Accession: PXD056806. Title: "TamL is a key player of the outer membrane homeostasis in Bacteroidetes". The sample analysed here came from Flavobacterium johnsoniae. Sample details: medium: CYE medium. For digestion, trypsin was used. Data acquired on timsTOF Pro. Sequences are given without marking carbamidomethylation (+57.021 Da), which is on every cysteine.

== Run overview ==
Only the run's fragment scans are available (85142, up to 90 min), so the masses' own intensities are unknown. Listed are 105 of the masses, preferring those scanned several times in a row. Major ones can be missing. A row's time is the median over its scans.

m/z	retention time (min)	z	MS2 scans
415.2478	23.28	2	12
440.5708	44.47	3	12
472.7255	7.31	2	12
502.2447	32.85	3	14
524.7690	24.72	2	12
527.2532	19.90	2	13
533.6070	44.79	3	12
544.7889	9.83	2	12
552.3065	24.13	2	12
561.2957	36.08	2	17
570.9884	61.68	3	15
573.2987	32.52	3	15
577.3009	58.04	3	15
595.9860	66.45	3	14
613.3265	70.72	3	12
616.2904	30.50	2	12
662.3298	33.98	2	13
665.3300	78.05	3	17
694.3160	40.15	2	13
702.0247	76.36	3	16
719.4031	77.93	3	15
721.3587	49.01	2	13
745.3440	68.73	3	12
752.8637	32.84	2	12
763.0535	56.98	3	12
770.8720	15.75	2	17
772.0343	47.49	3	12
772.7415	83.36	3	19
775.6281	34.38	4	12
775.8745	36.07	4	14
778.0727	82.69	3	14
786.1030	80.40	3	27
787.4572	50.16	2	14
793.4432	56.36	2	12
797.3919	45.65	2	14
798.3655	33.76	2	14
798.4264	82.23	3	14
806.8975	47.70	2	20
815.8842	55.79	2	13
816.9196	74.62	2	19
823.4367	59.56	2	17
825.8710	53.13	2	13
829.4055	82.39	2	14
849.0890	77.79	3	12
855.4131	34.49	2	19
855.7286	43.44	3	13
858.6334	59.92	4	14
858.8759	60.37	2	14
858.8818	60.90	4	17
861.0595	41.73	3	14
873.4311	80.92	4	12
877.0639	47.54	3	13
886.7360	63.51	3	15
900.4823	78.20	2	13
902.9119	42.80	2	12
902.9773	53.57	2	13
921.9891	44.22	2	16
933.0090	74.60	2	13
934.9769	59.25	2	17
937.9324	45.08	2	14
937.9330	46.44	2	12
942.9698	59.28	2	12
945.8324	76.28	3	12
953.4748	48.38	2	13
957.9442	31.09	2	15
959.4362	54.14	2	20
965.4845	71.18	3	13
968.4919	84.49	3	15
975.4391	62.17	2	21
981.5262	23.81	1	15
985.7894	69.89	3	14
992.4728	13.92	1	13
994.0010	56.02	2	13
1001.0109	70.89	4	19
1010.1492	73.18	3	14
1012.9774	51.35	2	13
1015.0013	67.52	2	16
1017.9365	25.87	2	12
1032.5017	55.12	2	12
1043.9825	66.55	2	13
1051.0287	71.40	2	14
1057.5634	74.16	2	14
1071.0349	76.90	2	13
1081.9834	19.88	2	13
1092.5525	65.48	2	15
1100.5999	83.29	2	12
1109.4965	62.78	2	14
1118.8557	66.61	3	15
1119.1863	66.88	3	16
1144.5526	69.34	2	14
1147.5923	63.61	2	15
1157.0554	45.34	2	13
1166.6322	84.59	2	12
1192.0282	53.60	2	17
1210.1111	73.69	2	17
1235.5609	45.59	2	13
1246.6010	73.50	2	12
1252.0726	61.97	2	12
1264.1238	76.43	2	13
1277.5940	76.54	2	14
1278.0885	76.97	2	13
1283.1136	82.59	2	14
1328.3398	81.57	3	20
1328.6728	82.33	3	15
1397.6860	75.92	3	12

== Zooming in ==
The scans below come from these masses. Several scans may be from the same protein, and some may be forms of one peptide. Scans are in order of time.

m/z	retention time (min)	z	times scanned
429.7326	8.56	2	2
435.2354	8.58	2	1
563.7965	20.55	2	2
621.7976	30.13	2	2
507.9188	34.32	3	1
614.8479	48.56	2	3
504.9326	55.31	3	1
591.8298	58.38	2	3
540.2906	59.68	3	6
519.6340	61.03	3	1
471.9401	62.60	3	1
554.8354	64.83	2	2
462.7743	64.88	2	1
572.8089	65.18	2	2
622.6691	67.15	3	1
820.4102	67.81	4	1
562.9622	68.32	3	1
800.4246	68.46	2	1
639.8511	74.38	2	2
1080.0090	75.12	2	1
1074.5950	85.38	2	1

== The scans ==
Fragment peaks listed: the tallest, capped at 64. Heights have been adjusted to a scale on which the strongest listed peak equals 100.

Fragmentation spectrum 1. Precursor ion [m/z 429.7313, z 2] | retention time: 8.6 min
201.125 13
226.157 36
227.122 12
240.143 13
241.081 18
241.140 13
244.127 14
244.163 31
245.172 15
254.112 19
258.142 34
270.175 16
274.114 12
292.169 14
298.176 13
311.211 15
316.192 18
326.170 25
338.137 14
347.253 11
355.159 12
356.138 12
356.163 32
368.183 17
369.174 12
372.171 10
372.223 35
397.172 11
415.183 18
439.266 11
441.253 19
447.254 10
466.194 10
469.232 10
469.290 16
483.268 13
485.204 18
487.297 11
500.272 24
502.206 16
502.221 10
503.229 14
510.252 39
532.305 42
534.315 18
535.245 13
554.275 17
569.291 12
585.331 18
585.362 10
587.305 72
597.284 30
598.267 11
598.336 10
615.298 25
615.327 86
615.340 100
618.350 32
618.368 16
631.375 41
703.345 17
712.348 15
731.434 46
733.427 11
Proposed sequence: DKEEIPK
P(correct): 0.95
Assignments: 226.157 is y2-H2O+; 244.127 is b2+; 244.163 is y2+; 355.159 is b3-H2O+; 356.138 is b3-NH3+; 372.223 is y6++; 469.232 is int. EEIP; 500.272 is int. KEEI; 502.221 is b4+; 587.305 is a5+; 597.284 is b5-H2O+; 598.267 is b5-NH3+; 615.298 is b5+; 615.340 is y5+; 712.348 is b6+

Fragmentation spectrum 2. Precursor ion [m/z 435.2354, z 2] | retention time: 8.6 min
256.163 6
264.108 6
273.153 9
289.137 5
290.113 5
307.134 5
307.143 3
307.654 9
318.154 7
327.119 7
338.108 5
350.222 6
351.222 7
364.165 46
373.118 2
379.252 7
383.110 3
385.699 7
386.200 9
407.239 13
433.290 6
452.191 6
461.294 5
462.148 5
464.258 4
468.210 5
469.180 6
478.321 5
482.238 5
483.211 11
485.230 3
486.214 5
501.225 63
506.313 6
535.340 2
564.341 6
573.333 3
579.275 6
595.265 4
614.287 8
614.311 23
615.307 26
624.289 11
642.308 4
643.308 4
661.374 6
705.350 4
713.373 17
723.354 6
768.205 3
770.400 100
Proposed sequence: VGVIHGCK
P(correct): 0.99
Assignments: 256.163 is b3+; 290.113 is y2-NH3+; 307.143 is y2+; 307.654 is y5++; 364.165 is y3+; 385.699 is y7++; 407.239 is int. GVIH; 483.211 is y4-H2O+; 501.225 is y4+; 506.313 is b5+; 614.311 is y5+; 705.350 is b7-H2O+; 713.373 is y6+; 723.354 is b7+; 770.400 is y7+

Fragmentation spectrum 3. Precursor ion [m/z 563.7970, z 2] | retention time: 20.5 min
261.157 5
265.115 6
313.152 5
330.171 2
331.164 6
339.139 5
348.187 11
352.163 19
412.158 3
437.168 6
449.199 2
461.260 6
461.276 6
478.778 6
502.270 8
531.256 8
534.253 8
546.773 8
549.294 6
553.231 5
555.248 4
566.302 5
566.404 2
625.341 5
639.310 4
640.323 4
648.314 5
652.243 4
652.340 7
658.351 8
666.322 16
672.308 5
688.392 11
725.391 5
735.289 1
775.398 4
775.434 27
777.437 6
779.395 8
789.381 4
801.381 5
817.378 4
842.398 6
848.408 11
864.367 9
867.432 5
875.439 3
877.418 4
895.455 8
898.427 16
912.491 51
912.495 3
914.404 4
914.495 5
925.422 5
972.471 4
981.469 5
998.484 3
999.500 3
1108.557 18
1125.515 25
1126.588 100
Proposed sequence: DVHSNLLSNK
P(correct): 0.99
Assignments: 261.157 is y2+; 330.171 is y3-H2O+; 331.164 is y3-NH3+; 339.139 is int. HSN; 348.187 is y3+; 352.163 is b3+; 461.276 is y4+; 553.231 is b5+; 648.314 is b6-H2O+; 666.322 is b6+; 688.392 is y6+; 775.434 is y7+; 779.395 is b7+; 895.455 is y8-NH3+; 912.491 is y8+; 1126.588 is precursor+

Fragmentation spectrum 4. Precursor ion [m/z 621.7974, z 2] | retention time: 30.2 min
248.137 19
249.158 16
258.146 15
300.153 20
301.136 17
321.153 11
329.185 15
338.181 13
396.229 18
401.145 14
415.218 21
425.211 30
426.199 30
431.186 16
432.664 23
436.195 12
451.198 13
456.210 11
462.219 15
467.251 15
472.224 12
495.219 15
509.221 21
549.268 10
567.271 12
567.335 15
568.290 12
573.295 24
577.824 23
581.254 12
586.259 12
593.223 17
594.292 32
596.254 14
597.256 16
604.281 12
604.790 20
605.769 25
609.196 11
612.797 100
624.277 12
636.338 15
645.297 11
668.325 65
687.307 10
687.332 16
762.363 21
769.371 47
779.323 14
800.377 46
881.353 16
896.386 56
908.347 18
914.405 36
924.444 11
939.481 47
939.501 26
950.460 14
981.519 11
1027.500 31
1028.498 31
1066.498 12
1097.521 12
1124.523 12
Proposed sequence: SSEGLTTSGFEK
P(correct): 0.90
Competing matches: QSLNNNFSYR (prob. 0.10)
More than one sequence is compatible with the scan.
Assignments (top candidate): 258.146 is y2-H2O+; 300.153 is int. EGL; 456.210 is b5-H2O+; 549.268 is y5-H2O+; 567.271 is y5+; 612.797 is precursor-H2O++; 668.325 is y6+; 769.371 is y7+; 939.481 is y9+

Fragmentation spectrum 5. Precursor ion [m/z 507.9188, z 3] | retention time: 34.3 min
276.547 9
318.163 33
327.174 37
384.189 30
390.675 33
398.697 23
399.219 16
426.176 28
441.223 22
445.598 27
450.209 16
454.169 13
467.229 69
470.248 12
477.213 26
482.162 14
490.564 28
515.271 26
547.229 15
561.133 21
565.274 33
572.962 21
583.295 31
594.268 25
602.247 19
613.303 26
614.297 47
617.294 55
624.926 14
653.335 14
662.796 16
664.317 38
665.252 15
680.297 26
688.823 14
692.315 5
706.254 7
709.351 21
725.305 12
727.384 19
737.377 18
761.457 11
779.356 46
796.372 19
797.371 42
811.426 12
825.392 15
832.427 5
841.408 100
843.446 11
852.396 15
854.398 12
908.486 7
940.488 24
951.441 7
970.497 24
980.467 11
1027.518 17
Proposed sequence: KDNHSVNLFYER
P(correct): 0.99
Assignments: 454.169 is int. DNHS; 467.229 is y3+; 477.213 is b4-H2O+; 614.297 is y4+; 664.317 is b6-NH3+; 688.823 is y11-NH3++; 727.384 is y5+; 841.408 is y6+; 940.488 is y7+; 1027.518 is y8+

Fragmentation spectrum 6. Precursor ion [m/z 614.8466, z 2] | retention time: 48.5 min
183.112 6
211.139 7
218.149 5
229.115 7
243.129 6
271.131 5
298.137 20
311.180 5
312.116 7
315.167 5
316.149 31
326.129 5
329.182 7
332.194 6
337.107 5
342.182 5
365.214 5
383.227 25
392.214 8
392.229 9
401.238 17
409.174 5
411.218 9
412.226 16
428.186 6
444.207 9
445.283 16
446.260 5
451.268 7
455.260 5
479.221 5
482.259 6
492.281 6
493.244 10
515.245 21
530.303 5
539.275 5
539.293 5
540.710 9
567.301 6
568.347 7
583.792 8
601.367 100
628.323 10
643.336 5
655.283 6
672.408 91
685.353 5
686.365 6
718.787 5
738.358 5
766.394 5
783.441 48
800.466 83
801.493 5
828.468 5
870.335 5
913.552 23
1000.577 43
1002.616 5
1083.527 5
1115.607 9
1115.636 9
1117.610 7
Proposed sequence: LDSIQAGVLNAK
P(correct): 0.99
Assignments: 218.149 is y2+; 229.115 is b2+; 298.137 is b3-H2O+; 315.167 is y3-NH3+; 316.149 is b3+; 329.182 is int. SIQ; 332.194 is y3+; 392.229 is y8-NH3++; 411.218 is b4-H2O+; 444.207 is int. DSIQ; 445.283 is y4+; 492.281 is y10-NH3++; 539.275 is b5-H2O+; 601.367 is y6+; 628.323 is b6+; 672.408 is y7+; 685.353 is b7+; 783.441 is y8-NH3+; 800.466 is y8+; 913.552 is y9+; 1000.577 is y10+; 1115.607 is y11+

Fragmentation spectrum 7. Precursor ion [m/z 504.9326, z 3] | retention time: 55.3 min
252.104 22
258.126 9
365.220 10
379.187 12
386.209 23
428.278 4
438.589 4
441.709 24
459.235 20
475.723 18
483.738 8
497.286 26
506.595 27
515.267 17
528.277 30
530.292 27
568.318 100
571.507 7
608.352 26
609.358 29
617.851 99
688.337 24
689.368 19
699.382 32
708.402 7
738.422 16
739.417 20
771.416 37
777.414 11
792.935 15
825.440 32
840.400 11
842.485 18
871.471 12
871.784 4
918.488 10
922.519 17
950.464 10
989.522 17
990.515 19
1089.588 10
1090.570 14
Proposed sequence: DYVGRPSPLYFAK
P(correct): 0.99
Assignments: 365.220 is y3+; 379.187 is b7-H2O++; 528.277 is y4+; 568.318 is y10++; 617.851 is y11++; 688.337 is b6+; 699.382 is y12++; 738.422 is y6+; 825.440 is y7+; 922.519 is y8+

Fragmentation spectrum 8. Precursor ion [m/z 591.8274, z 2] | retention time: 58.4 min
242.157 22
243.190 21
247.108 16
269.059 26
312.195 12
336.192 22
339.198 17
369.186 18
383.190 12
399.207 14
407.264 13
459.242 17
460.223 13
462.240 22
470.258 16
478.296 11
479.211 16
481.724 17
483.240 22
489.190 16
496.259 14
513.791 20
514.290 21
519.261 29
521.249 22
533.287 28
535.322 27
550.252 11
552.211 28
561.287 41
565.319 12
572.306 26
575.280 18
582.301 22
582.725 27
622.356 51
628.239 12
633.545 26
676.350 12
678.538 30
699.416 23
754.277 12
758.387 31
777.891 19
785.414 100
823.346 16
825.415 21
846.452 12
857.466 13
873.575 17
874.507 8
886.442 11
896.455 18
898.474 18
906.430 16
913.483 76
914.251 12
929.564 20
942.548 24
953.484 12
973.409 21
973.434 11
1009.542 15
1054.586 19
Proposed sequence: VGIQYSGAFIK
P(correct): 0.99
Assignments: 407.264 is y3+; 478.296 is y4+; 513.791 is y9++; 514.290 is y9++ iso1; 533.287 is y10-H2O++; 535.322 is y5+; 622.356 is y6+; 758.387 is b8-H2O+; 785.414 is y7+; 896.455 is y8-NH3+; 906.430 is b9-NH3+; 913.483 is y8+; 1009.542 is y9-NH3+

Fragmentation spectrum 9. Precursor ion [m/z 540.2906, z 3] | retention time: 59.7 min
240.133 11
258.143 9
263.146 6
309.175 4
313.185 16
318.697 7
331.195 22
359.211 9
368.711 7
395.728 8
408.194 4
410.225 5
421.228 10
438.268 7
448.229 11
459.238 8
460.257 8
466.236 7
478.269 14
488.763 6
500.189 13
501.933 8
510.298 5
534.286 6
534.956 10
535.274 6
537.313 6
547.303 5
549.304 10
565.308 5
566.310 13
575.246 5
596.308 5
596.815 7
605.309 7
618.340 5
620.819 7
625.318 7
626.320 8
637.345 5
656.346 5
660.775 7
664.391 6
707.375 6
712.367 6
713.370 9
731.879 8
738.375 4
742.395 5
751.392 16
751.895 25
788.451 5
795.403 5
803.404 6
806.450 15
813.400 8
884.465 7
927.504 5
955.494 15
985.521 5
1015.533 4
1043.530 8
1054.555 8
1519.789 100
Proposed sequence: VGTIGHVAATSFFPSK
P(correct): 0.99
Assignments: 240.133 is b3-H2O+; 258.143 is b3+; 313.185 is y3-H2O+; 331.195 is y3+; 359.211 is b8-H2O++; 460.257 is y4-H2O+; 478.269 is y4+; 488.763 is b11-H2O++; 534.286 is precursor-H2O+++; 537.313 is a6+; 547.303 is b6-H2O+; 565.308 is b6+; 596.308 is y11++; 596.815 is y11++ iso1; 664.391 is b7+; 712.367 is y6+; 731.879 is y14++; 751.392 is y15-H2O++; 751.895 is y15-NH3++; 788.451 is b9-H2O+; 795.403 is y7-H2O+; 806.450 is b9+; 813.400 is y7+; 884.465 is y8+; 955.494 is y9+; 1054.555 is y10+; 1519.789 is y15+

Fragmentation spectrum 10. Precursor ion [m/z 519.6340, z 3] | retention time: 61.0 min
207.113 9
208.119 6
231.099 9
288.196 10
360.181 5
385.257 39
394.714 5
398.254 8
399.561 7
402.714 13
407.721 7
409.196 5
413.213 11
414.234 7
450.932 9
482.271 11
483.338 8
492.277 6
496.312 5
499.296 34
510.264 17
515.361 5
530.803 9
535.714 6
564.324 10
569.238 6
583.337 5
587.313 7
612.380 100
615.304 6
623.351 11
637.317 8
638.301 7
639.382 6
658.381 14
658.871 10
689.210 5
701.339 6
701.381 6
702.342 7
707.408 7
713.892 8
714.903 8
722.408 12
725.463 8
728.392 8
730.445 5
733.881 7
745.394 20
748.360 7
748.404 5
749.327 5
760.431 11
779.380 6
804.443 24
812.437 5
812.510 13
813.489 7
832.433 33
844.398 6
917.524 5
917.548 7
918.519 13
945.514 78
Proposed sequence: IQRPSYSLLNPLR
P(correct): 0.99
Assignments: 385.257 is y3+; 398.254 is b3+; 407.721 is b7-H2O++; 482.271 is y4-NH3+; 499.296 is y4+; 564.324 is b5-H2O+; 612.380 is y5+; 658.381 is y11++; 713.892 is y12-NH3++; 722.408 is y12++; 725.463 is y6+; 745.394 is b6+; 804.443 is a7+; 812.510 is y7+; 832.433 is b7+; 917.524 is a8+; 945.514 is b8+

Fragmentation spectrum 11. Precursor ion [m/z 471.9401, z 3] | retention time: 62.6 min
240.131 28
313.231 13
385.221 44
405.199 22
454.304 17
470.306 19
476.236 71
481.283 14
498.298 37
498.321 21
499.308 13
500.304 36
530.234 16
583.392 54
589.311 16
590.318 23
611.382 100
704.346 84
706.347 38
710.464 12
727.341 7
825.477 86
Proposed sequence: LRDLIVDIAEEK
P(correct): 0.90
Assignments: 385.221 is b3+; 405.199 is y3+; 470.306 is a4+; 476.236 is y4+; 481.283 is b4-NH3+; 498.298 is b4+; 583.392 is a5+; 589.311 is y5+; 611.382 is b5+; 704.346 is y6+; 710.464 is b6+; 825.477 is b7+

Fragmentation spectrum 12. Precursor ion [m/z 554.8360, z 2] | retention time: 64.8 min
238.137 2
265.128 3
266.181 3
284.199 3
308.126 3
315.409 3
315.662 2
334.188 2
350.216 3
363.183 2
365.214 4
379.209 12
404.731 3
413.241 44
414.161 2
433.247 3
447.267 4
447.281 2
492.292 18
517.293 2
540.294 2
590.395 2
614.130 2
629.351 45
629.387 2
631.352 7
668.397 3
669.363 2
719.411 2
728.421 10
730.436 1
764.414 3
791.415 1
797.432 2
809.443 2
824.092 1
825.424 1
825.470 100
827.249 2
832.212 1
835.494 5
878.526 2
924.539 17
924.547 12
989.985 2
Proposed sequence: AIVPVHLFGR
P(correct): 0.99
Assignments: 284.199 is b3+; 334.188 is int. PVH; 350.216 is int. VHL; 379.209 is y3+; 404.731 is y7-NH3++; 413.241 is y7++; 447.267 is int. PVHL; 492.292 is y4+; 629.351 is y5+; 728.421 is y6+; 825.470 is y7+; 924.539 is y8+

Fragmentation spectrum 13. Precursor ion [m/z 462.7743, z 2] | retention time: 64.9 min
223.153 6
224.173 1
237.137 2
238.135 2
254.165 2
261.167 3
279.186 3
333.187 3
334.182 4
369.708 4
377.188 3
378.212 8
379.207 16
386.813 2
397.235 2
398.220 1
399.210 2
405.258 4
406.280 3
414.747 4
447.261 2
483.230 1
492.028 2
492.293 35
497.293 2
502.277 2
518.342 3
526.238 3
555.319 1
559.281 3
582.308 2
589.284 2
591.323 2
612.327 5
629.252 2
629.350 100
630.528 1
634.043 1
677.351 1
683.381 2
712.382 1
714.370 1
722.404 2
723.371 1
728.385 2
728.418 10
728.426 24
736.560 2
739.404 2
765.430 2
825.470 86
Compared with scan 12, this peptide measures about 184.12 Da lighter. The peaks in common include scan 12's y3+, y4+, y5+, y6+ and y7+.
Proposed sequence: VPVHLFGR
P(correct): 0.99
Assignments: 238.135 is y4-NH3++; 379.207 is y3+; 398.220 is int. HLF; 492.293 is y4+; 612.327 is y5-NH3+; 629.350 is y5+; 728.418 is y6+; 825.470 is y7+

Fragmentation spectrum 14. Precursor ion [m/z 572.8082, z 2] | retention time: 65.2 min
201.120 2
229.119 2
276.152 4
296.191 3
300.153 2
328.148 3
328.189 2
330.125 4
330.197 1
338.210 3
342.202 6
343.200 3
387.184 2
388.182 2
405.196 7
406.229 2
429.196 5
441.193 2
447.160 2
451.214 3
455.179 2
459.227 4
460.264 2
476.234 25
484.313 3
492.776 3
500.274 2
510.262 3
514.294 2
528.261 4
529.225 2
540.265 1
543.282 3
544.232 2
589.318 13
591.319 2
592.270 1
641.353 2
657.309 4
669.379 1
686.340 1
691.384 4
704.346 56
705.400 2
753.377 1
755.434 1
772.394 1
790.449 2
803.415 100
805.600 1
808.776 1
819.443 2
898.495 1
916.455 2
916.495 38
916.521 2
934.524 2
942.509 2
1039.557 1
Relative to scan 11, the neutral mass is about 269.20 Da lighter. Shared peaks include that scan's y3+, y4+, y5+ and y6+.
Proposed sequence: DLIVDIAEEK
P(correct): 0.99
Assignments: 201.120 is a2+; 229.119 is b2+; 276.152 is y2+; 300.153 is int. DIA; 328.189 is int. IVD; 342.202 is b3+; 387.184 is y3-H2O+; 405.196 is y3+; 429.196 is int. DIAE; 476.234 is y4+; 589.318 is y5+; 669.379 is b6+; 686.340 is y6-H2O+; 704.346 is y6+; 803.415 is y7+; 898.495 is y8-H2O+; 916.495 is y8+

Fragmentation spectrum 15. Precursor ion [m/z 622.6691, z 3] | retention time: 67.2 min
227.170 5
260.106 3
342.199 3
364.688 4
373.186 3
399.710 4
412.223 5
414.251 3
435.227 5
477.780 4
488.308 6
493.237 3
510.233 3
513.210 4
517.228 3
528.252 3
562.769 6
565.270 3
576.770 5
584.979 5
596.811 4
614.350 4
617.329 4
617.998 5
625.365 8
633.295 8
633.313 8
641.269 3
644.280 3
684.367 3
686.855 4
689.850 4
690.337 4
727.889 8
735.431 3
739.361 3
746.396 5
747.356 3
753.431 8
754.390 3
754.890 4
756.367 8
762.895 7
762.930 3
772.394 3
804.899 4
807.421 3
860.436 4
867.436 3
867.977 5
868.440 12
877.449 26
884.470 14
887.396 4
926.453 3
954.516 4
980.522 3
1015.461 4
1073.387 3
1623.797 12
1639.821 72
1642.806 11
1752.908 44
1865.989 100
Proposed sequence: IIDADRNALMQHLLDK
P(correct): 0.50
Competing matches: ILDADRNALMQHLLDK (prob. 0.50)
These differ only by I and L, which have the same mass.
Assignments (top candidate): 342.199 is b3+; 399.710 is b7++; 435.227 is b8++; 488.308 is y4+; 625.365 is y5+; 684.367 is b6+; 689.850 is b12++; 746.396 is b13++; 753.431 is y6+; 754.390 is y13-NH3++; 754.890 is y13-NH3++ iso1; 762.895 is y13++; 860.436 is b15++; 867.436 is y7-NH3+; 868.440 is y15-NH3++; 884.470 is y7+; 980.522 is y8-NH3+; 1639.821 is y14+; 1752.908 is y15+; 1865.989 is precursor+

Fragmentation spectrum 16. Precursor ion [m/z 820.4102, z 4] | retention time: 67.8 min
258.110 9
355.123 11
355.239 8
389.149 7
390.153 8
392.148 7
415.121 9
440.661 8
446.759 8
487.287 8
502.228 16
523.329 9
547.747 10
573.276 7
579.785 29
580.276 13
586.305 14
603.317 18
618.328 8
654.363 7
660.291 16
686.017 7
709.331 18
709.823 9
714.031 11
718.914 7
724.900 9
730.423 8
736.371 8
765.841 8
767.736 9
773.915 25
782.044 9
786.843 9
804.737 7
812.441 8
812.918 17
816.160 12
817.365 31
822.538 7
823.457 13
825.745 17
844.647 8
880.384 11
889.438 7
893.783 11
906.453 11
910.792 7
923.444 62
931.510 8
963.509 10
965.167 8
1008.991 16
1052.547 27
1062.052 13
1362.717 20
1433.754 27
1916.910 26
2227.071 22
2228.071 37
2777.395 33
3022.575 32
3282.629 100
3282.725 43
Proposed sequence: GAEMIAHTIKPNVAIVTDVCHDTTTPMIDK
P(correct): 0.90
Assignments: 258.110 is b3+; 389.149 is b4+; 502.228 is b5+; 573.276 is b6+; 579.785 is y10++; 603.317 is y5+; 654.363 is b19+++; 709.331 is y12++; 773.915 is b15++; 816.160 is precursor-NH3++++; 817.365 is y14++; 823.457 is b16++; 889.438 is y8-NH3+; 906.453 is y8+; 923.444 is y16++; 931.510 is b18++; 1052.547 is b10+; 1362.717 is b13+; 1433.754 is b14+; 1916.910 is y17+; 2227.071 is y20+; 2228.071 is y20+ iso1; 2777.395 is y25+

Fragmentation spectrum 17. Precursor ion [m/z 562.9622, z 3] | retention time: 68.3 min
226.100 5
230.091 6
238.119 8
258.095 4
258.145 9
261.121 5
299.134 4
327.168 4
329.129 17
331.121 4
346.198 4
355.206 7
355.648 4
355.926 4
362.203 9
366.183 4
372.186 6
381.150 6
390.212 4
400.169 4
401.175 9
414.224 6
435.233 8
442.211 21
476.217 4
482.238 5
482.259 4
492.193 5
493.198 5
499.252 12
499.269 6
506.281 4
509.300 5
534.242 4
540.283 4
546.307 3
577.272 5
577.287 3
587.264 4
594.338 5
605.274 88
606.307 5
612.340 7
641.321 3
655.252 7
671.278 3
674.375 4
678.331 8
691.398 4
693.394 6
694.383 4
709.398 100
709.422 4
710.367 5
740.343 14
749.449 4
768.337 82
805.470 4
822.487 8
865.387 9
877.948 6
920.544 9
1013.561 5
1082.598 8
Proposed sequence: PCAIYYPIPLHSQK
P(correct): 0.99
Assignments: 230.091 is a2+; 258.095 is b2+; 258.145 is y2-NH3+; 261.121 is int. YP; 329.129 is b3+; 346.198 is y6-H2O++; 355.206 is y6++; 362.203 is y3+; 435.233 is int. PLHS; 442.211 is b4+; 482.238 is y4-NH3+; 499.269 is y4+; 587.264 is b5-H2O+; 594.338 is y5-H2O+; 605.274 is b5+; 612.340 is y5+; 691.398 is y6-H2O+; 709.398 is y6+; 740.343 is a6+; 768.337 is b6+; 805.470 is y7-NH3+; 822.487 is y7+; 865.387 is b7+; 1082.598 is y9+

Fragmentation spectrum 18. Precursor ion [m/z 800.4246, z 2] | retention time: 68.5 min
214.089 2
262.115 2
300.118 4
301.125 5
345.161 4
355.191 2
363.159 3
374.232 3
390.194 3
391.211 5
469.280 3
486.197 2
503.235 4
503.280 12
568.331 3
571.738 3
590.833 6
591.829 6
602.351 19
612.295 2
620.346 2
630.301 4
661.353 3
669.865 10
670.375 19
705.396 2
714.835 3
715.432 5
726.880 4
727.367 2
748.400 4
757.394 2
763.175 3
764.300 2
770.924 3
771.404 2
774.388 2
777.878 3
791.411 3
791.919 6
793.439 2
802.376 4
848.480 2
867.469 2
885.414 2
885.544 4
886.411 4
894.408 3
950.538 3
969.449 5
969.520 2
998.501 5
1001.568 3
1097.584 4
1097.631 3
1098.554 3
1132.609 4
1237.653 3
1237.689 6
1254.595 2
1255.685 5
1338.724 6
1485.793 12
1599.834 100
Proposed sequence: DIEREIEIVINEK
P(correct): 0.50
Assignments: 390.194 is y3+; 503.280 is y4+; 602.351 is y5+; 715.432 is y6+; 727.367 is b12++; 791.411 is precursor-H2O++; 791.919 is precursor-NH3++; 885.414 is b7+; 998.501 is b8+; 1097.584 is b9+

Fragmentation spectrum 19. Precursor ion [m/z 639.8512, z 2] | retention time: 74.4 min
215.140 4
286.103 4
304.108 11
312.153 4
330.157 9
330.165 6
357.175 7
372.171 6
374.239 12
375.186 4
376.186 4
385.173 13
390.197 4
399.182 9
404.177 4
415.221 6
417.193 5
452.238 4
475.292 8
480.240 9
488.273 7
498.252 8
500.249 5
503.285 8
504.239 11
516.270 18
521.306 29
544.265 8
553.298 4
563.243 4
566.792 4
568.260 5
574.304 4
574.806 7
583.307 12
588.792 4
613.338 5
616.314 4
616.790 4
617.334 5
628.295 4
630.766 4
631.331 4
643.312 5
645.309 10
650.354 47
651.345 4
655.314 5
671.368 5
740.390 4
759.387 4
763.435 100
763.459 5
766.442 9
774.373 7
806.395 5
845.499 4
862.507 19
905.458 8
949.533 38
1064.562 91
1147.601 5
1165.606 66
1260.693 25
Proposed sequence: ITDSVLEFLNK
P(correct): 0.99
Assignments: 215.140 is b2+; 312.153 is b3-H2O+; 330.165 is b3+; 374.239 is y3+; 399.182 is b4-H2O+; 415.221 is int. DSVL; 417.193 is b4+; 488.273 is a5+; 498.252 is b5-H2O+; 503.285 is int. LEFL; 516.270 is b5+; 521.306 is y4+; 574.304 is y10-H2O++; 583.307 is y10++; 631.331 is precursor-NH3++; 650.354 is y5+; 740.390 is b7-H2O+; 763.435 is y6+; 862.507 is y7+; 905.458 is b8+; 949.533 is y8+; 1064.562 is y9+; 1147.601 is y10-H2O+; 1165.606 is y10+

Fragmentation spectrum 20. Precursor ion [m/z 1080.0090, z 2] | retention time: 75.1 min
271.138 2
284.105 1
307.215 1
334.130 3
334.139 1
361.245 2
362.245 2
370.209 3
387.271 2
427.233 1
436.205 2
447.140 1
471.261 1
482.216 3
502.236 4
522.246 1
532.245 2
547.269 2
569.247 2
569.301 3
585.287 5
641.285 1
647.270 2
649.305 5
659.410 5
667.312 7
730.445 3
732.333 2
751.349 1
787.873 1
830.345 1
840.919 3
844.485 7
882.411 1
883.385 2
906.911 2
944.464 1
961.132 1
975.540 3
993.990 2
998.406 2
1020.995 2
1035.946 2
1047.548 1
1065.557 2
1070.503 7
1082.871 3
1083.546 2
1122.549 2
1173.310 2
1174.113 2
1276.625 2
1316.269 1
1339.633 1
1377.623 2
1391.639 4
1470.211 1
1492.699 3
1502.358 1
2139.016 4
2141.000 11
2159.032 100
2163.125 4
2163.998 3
Proposed sequence: GEFFSVTDDDAMNAGLQLTK
P(correct): 0.99
Assignments: 334.139 is b3+; 361.245 is y3+; 649.305 is b6-H2O+; 659.410 is y6+; 667.312 is b6+; 730.445 is y7+; 787.873 is y15-NH3++; 844.485 is y8+; 883.385 is b8+; 975.540 is y9+; 998.406 is b9+; 1276.625 is y12+; 1391.639 is y13+; 1492.699 is y14+

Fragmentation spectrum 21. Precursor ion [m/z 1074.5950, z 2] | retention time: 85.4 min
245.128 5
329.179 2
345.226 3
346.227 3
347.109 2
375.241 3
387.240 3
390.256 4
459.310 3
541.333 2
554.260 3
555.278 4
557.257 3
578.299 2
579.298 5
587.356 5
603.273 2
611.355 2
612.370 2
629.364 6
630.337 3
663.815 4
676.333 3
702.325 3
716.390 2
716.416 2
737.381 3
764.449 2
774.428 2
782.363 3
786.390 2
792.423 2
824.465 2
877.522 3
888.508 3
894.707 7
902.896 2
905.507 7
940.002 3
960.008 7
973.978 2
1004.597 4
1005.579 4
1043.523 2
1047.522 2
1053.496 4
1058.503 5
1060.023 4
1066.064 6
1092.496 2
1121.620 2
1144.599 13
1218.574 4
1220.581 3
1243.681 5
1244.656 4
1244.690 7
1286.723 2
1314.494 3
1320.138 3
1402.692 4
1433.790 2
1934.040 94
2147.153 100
Proposed sequence: TLPFGLYIVNSVQEEIGLR
P(correct): 0.90
Assignments: 345.226 is y3+; 578.299 is int. PFGLY; 587.356 is y5+; 611.355 is b6-H2O+; 629.364 is b6+; 716.390 is y6+; 774.428 is b7-H2O+; 792.423 is b7+; 877.522 is a8+; 905.507 is b8+; 1004.597 is b9+; 1066.064 is precursor-NH3++; 1144.599 is y10+; 1243.681 is y11+; 1244.690 is y11+ iso1; 1286.723 is b12-H2O+; 1934.040 is y17+

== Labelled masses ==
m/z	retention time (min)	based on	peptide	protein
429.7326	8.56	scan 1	DKEEIPK	Putative aminopeptidase FrvX (A0A1M5VX48)
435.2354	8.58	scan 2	VGVIHGCK	trpB
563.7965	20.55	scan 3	DVHSNLLSNK	TonB-dependent receptor (A5FI41)
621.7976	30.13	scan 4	SSEGLTTSGFEK	1-acyl-sn-glycerol-3-phosphate acyltransferase (A0A1M5H237)
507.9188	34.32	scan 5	KDNHSVNLFYER	TonB-dependent receptor (A5FI41)
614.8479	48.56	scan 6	LDSIQAGVLNAK	DegT/DnrJ/EryC1/StrS aminotransferase (A5FJ51)
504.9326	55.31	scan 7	DYVGRPSPLYFAK	trpB
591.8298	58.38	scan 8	VGIQYSGAFIK	TonB-dependent receptor (A5FI41)
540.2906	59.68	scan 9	VGTIGHVAATSFFPSK	DegT/DnrJ/EryC1/StrS aminotransferase (A5FJ51)
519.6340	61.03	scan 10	IQRPSYSLLNPLR	TonB-dependent receptor (A5FI41)
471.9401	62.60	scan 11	LRDLIVDIAEEK	Putative aminopeptidase FrvX (A0A1M5VX48)
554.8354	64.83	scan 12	AIVPVHLFGR	DegT/DnrJ/EryC1/StrS aminotransferase (A5FJ51)
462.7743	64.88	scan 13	VPVHLFGR	DegT/DnrJ/EryC1/StrS aminotransferase (A5FJ51)
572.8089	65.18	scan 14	DLIVDIAEEK	Putative aminopeptidase FrvX (A0A1M5VX48)
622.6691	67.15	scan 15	IIDADRNALMQHLLDK (I or L uncertain)	DegT/DnrJ/EryC1/StrS aminotransferase (A5FJ51)
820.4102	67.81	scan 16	GAEMIAHTIKPNVAIVTDVCHDTTTPMIDK	Putative aminopeptidase FrvX (A0A1M5VX48)
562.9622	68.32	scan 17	PCAIYYPIPLHSQK	DegT/DnrJ/EryC1/StrS aminotransferase (A5FJ51)
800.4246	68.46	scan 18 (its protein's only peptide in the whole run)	DIEREIEIVINEK (uncertain)	Superfamily II DNA or RNA helicase (A0A1M5QHW5), if the peptide is right (rests on one peptide)
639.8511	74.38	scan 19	ITDSVLEFLNK	DegT/DnrJ/EryC1/StrS aminotransferase (A5FJ51)
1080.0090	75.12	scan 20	GEFFSVTDDDAMNAGLQLTK	trpB
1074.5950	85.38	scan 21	TLPFGLYIVNSVQEEIGLR	Putative aminopeptidase FrvX (A0A1M5VX48)

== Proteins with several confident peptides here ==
- Scans 1, 11, 14, 16 and 21: 5 peptides of Putative aminopeptidase FrvX (SAMN05444388_1213, A0A1M5VX48). These scans cover residues 130-136, 204-252 and 276-287 of its 362 residues.
- Scans 2, 7 and 20: 3 peptides of Tryptophan synthase beta chain (trpB, A0A1M5JDA4). These scans cover residues 53-65, 279-286 and 325-344 of its 393 residues.
- Scans 3, 5, 8 and 10: 4 peptides of TonB-dependent receptor (Fjoh_2098, A5FI41). These scans cover residues 311-321, 353-364, 385-394 and 545-557 of its 794 residues.
- Scans 6, 9, 12, 13, 15, 17 and 19: 7 peptides of DegT/DnrJ/EryC1/StrS aminotransferase (Fjoh_1727, A5FJ51). These scans cover residues 128-137, 177-192, 237-248, 297-312, 315-328 and 367-377 of its 377 residues.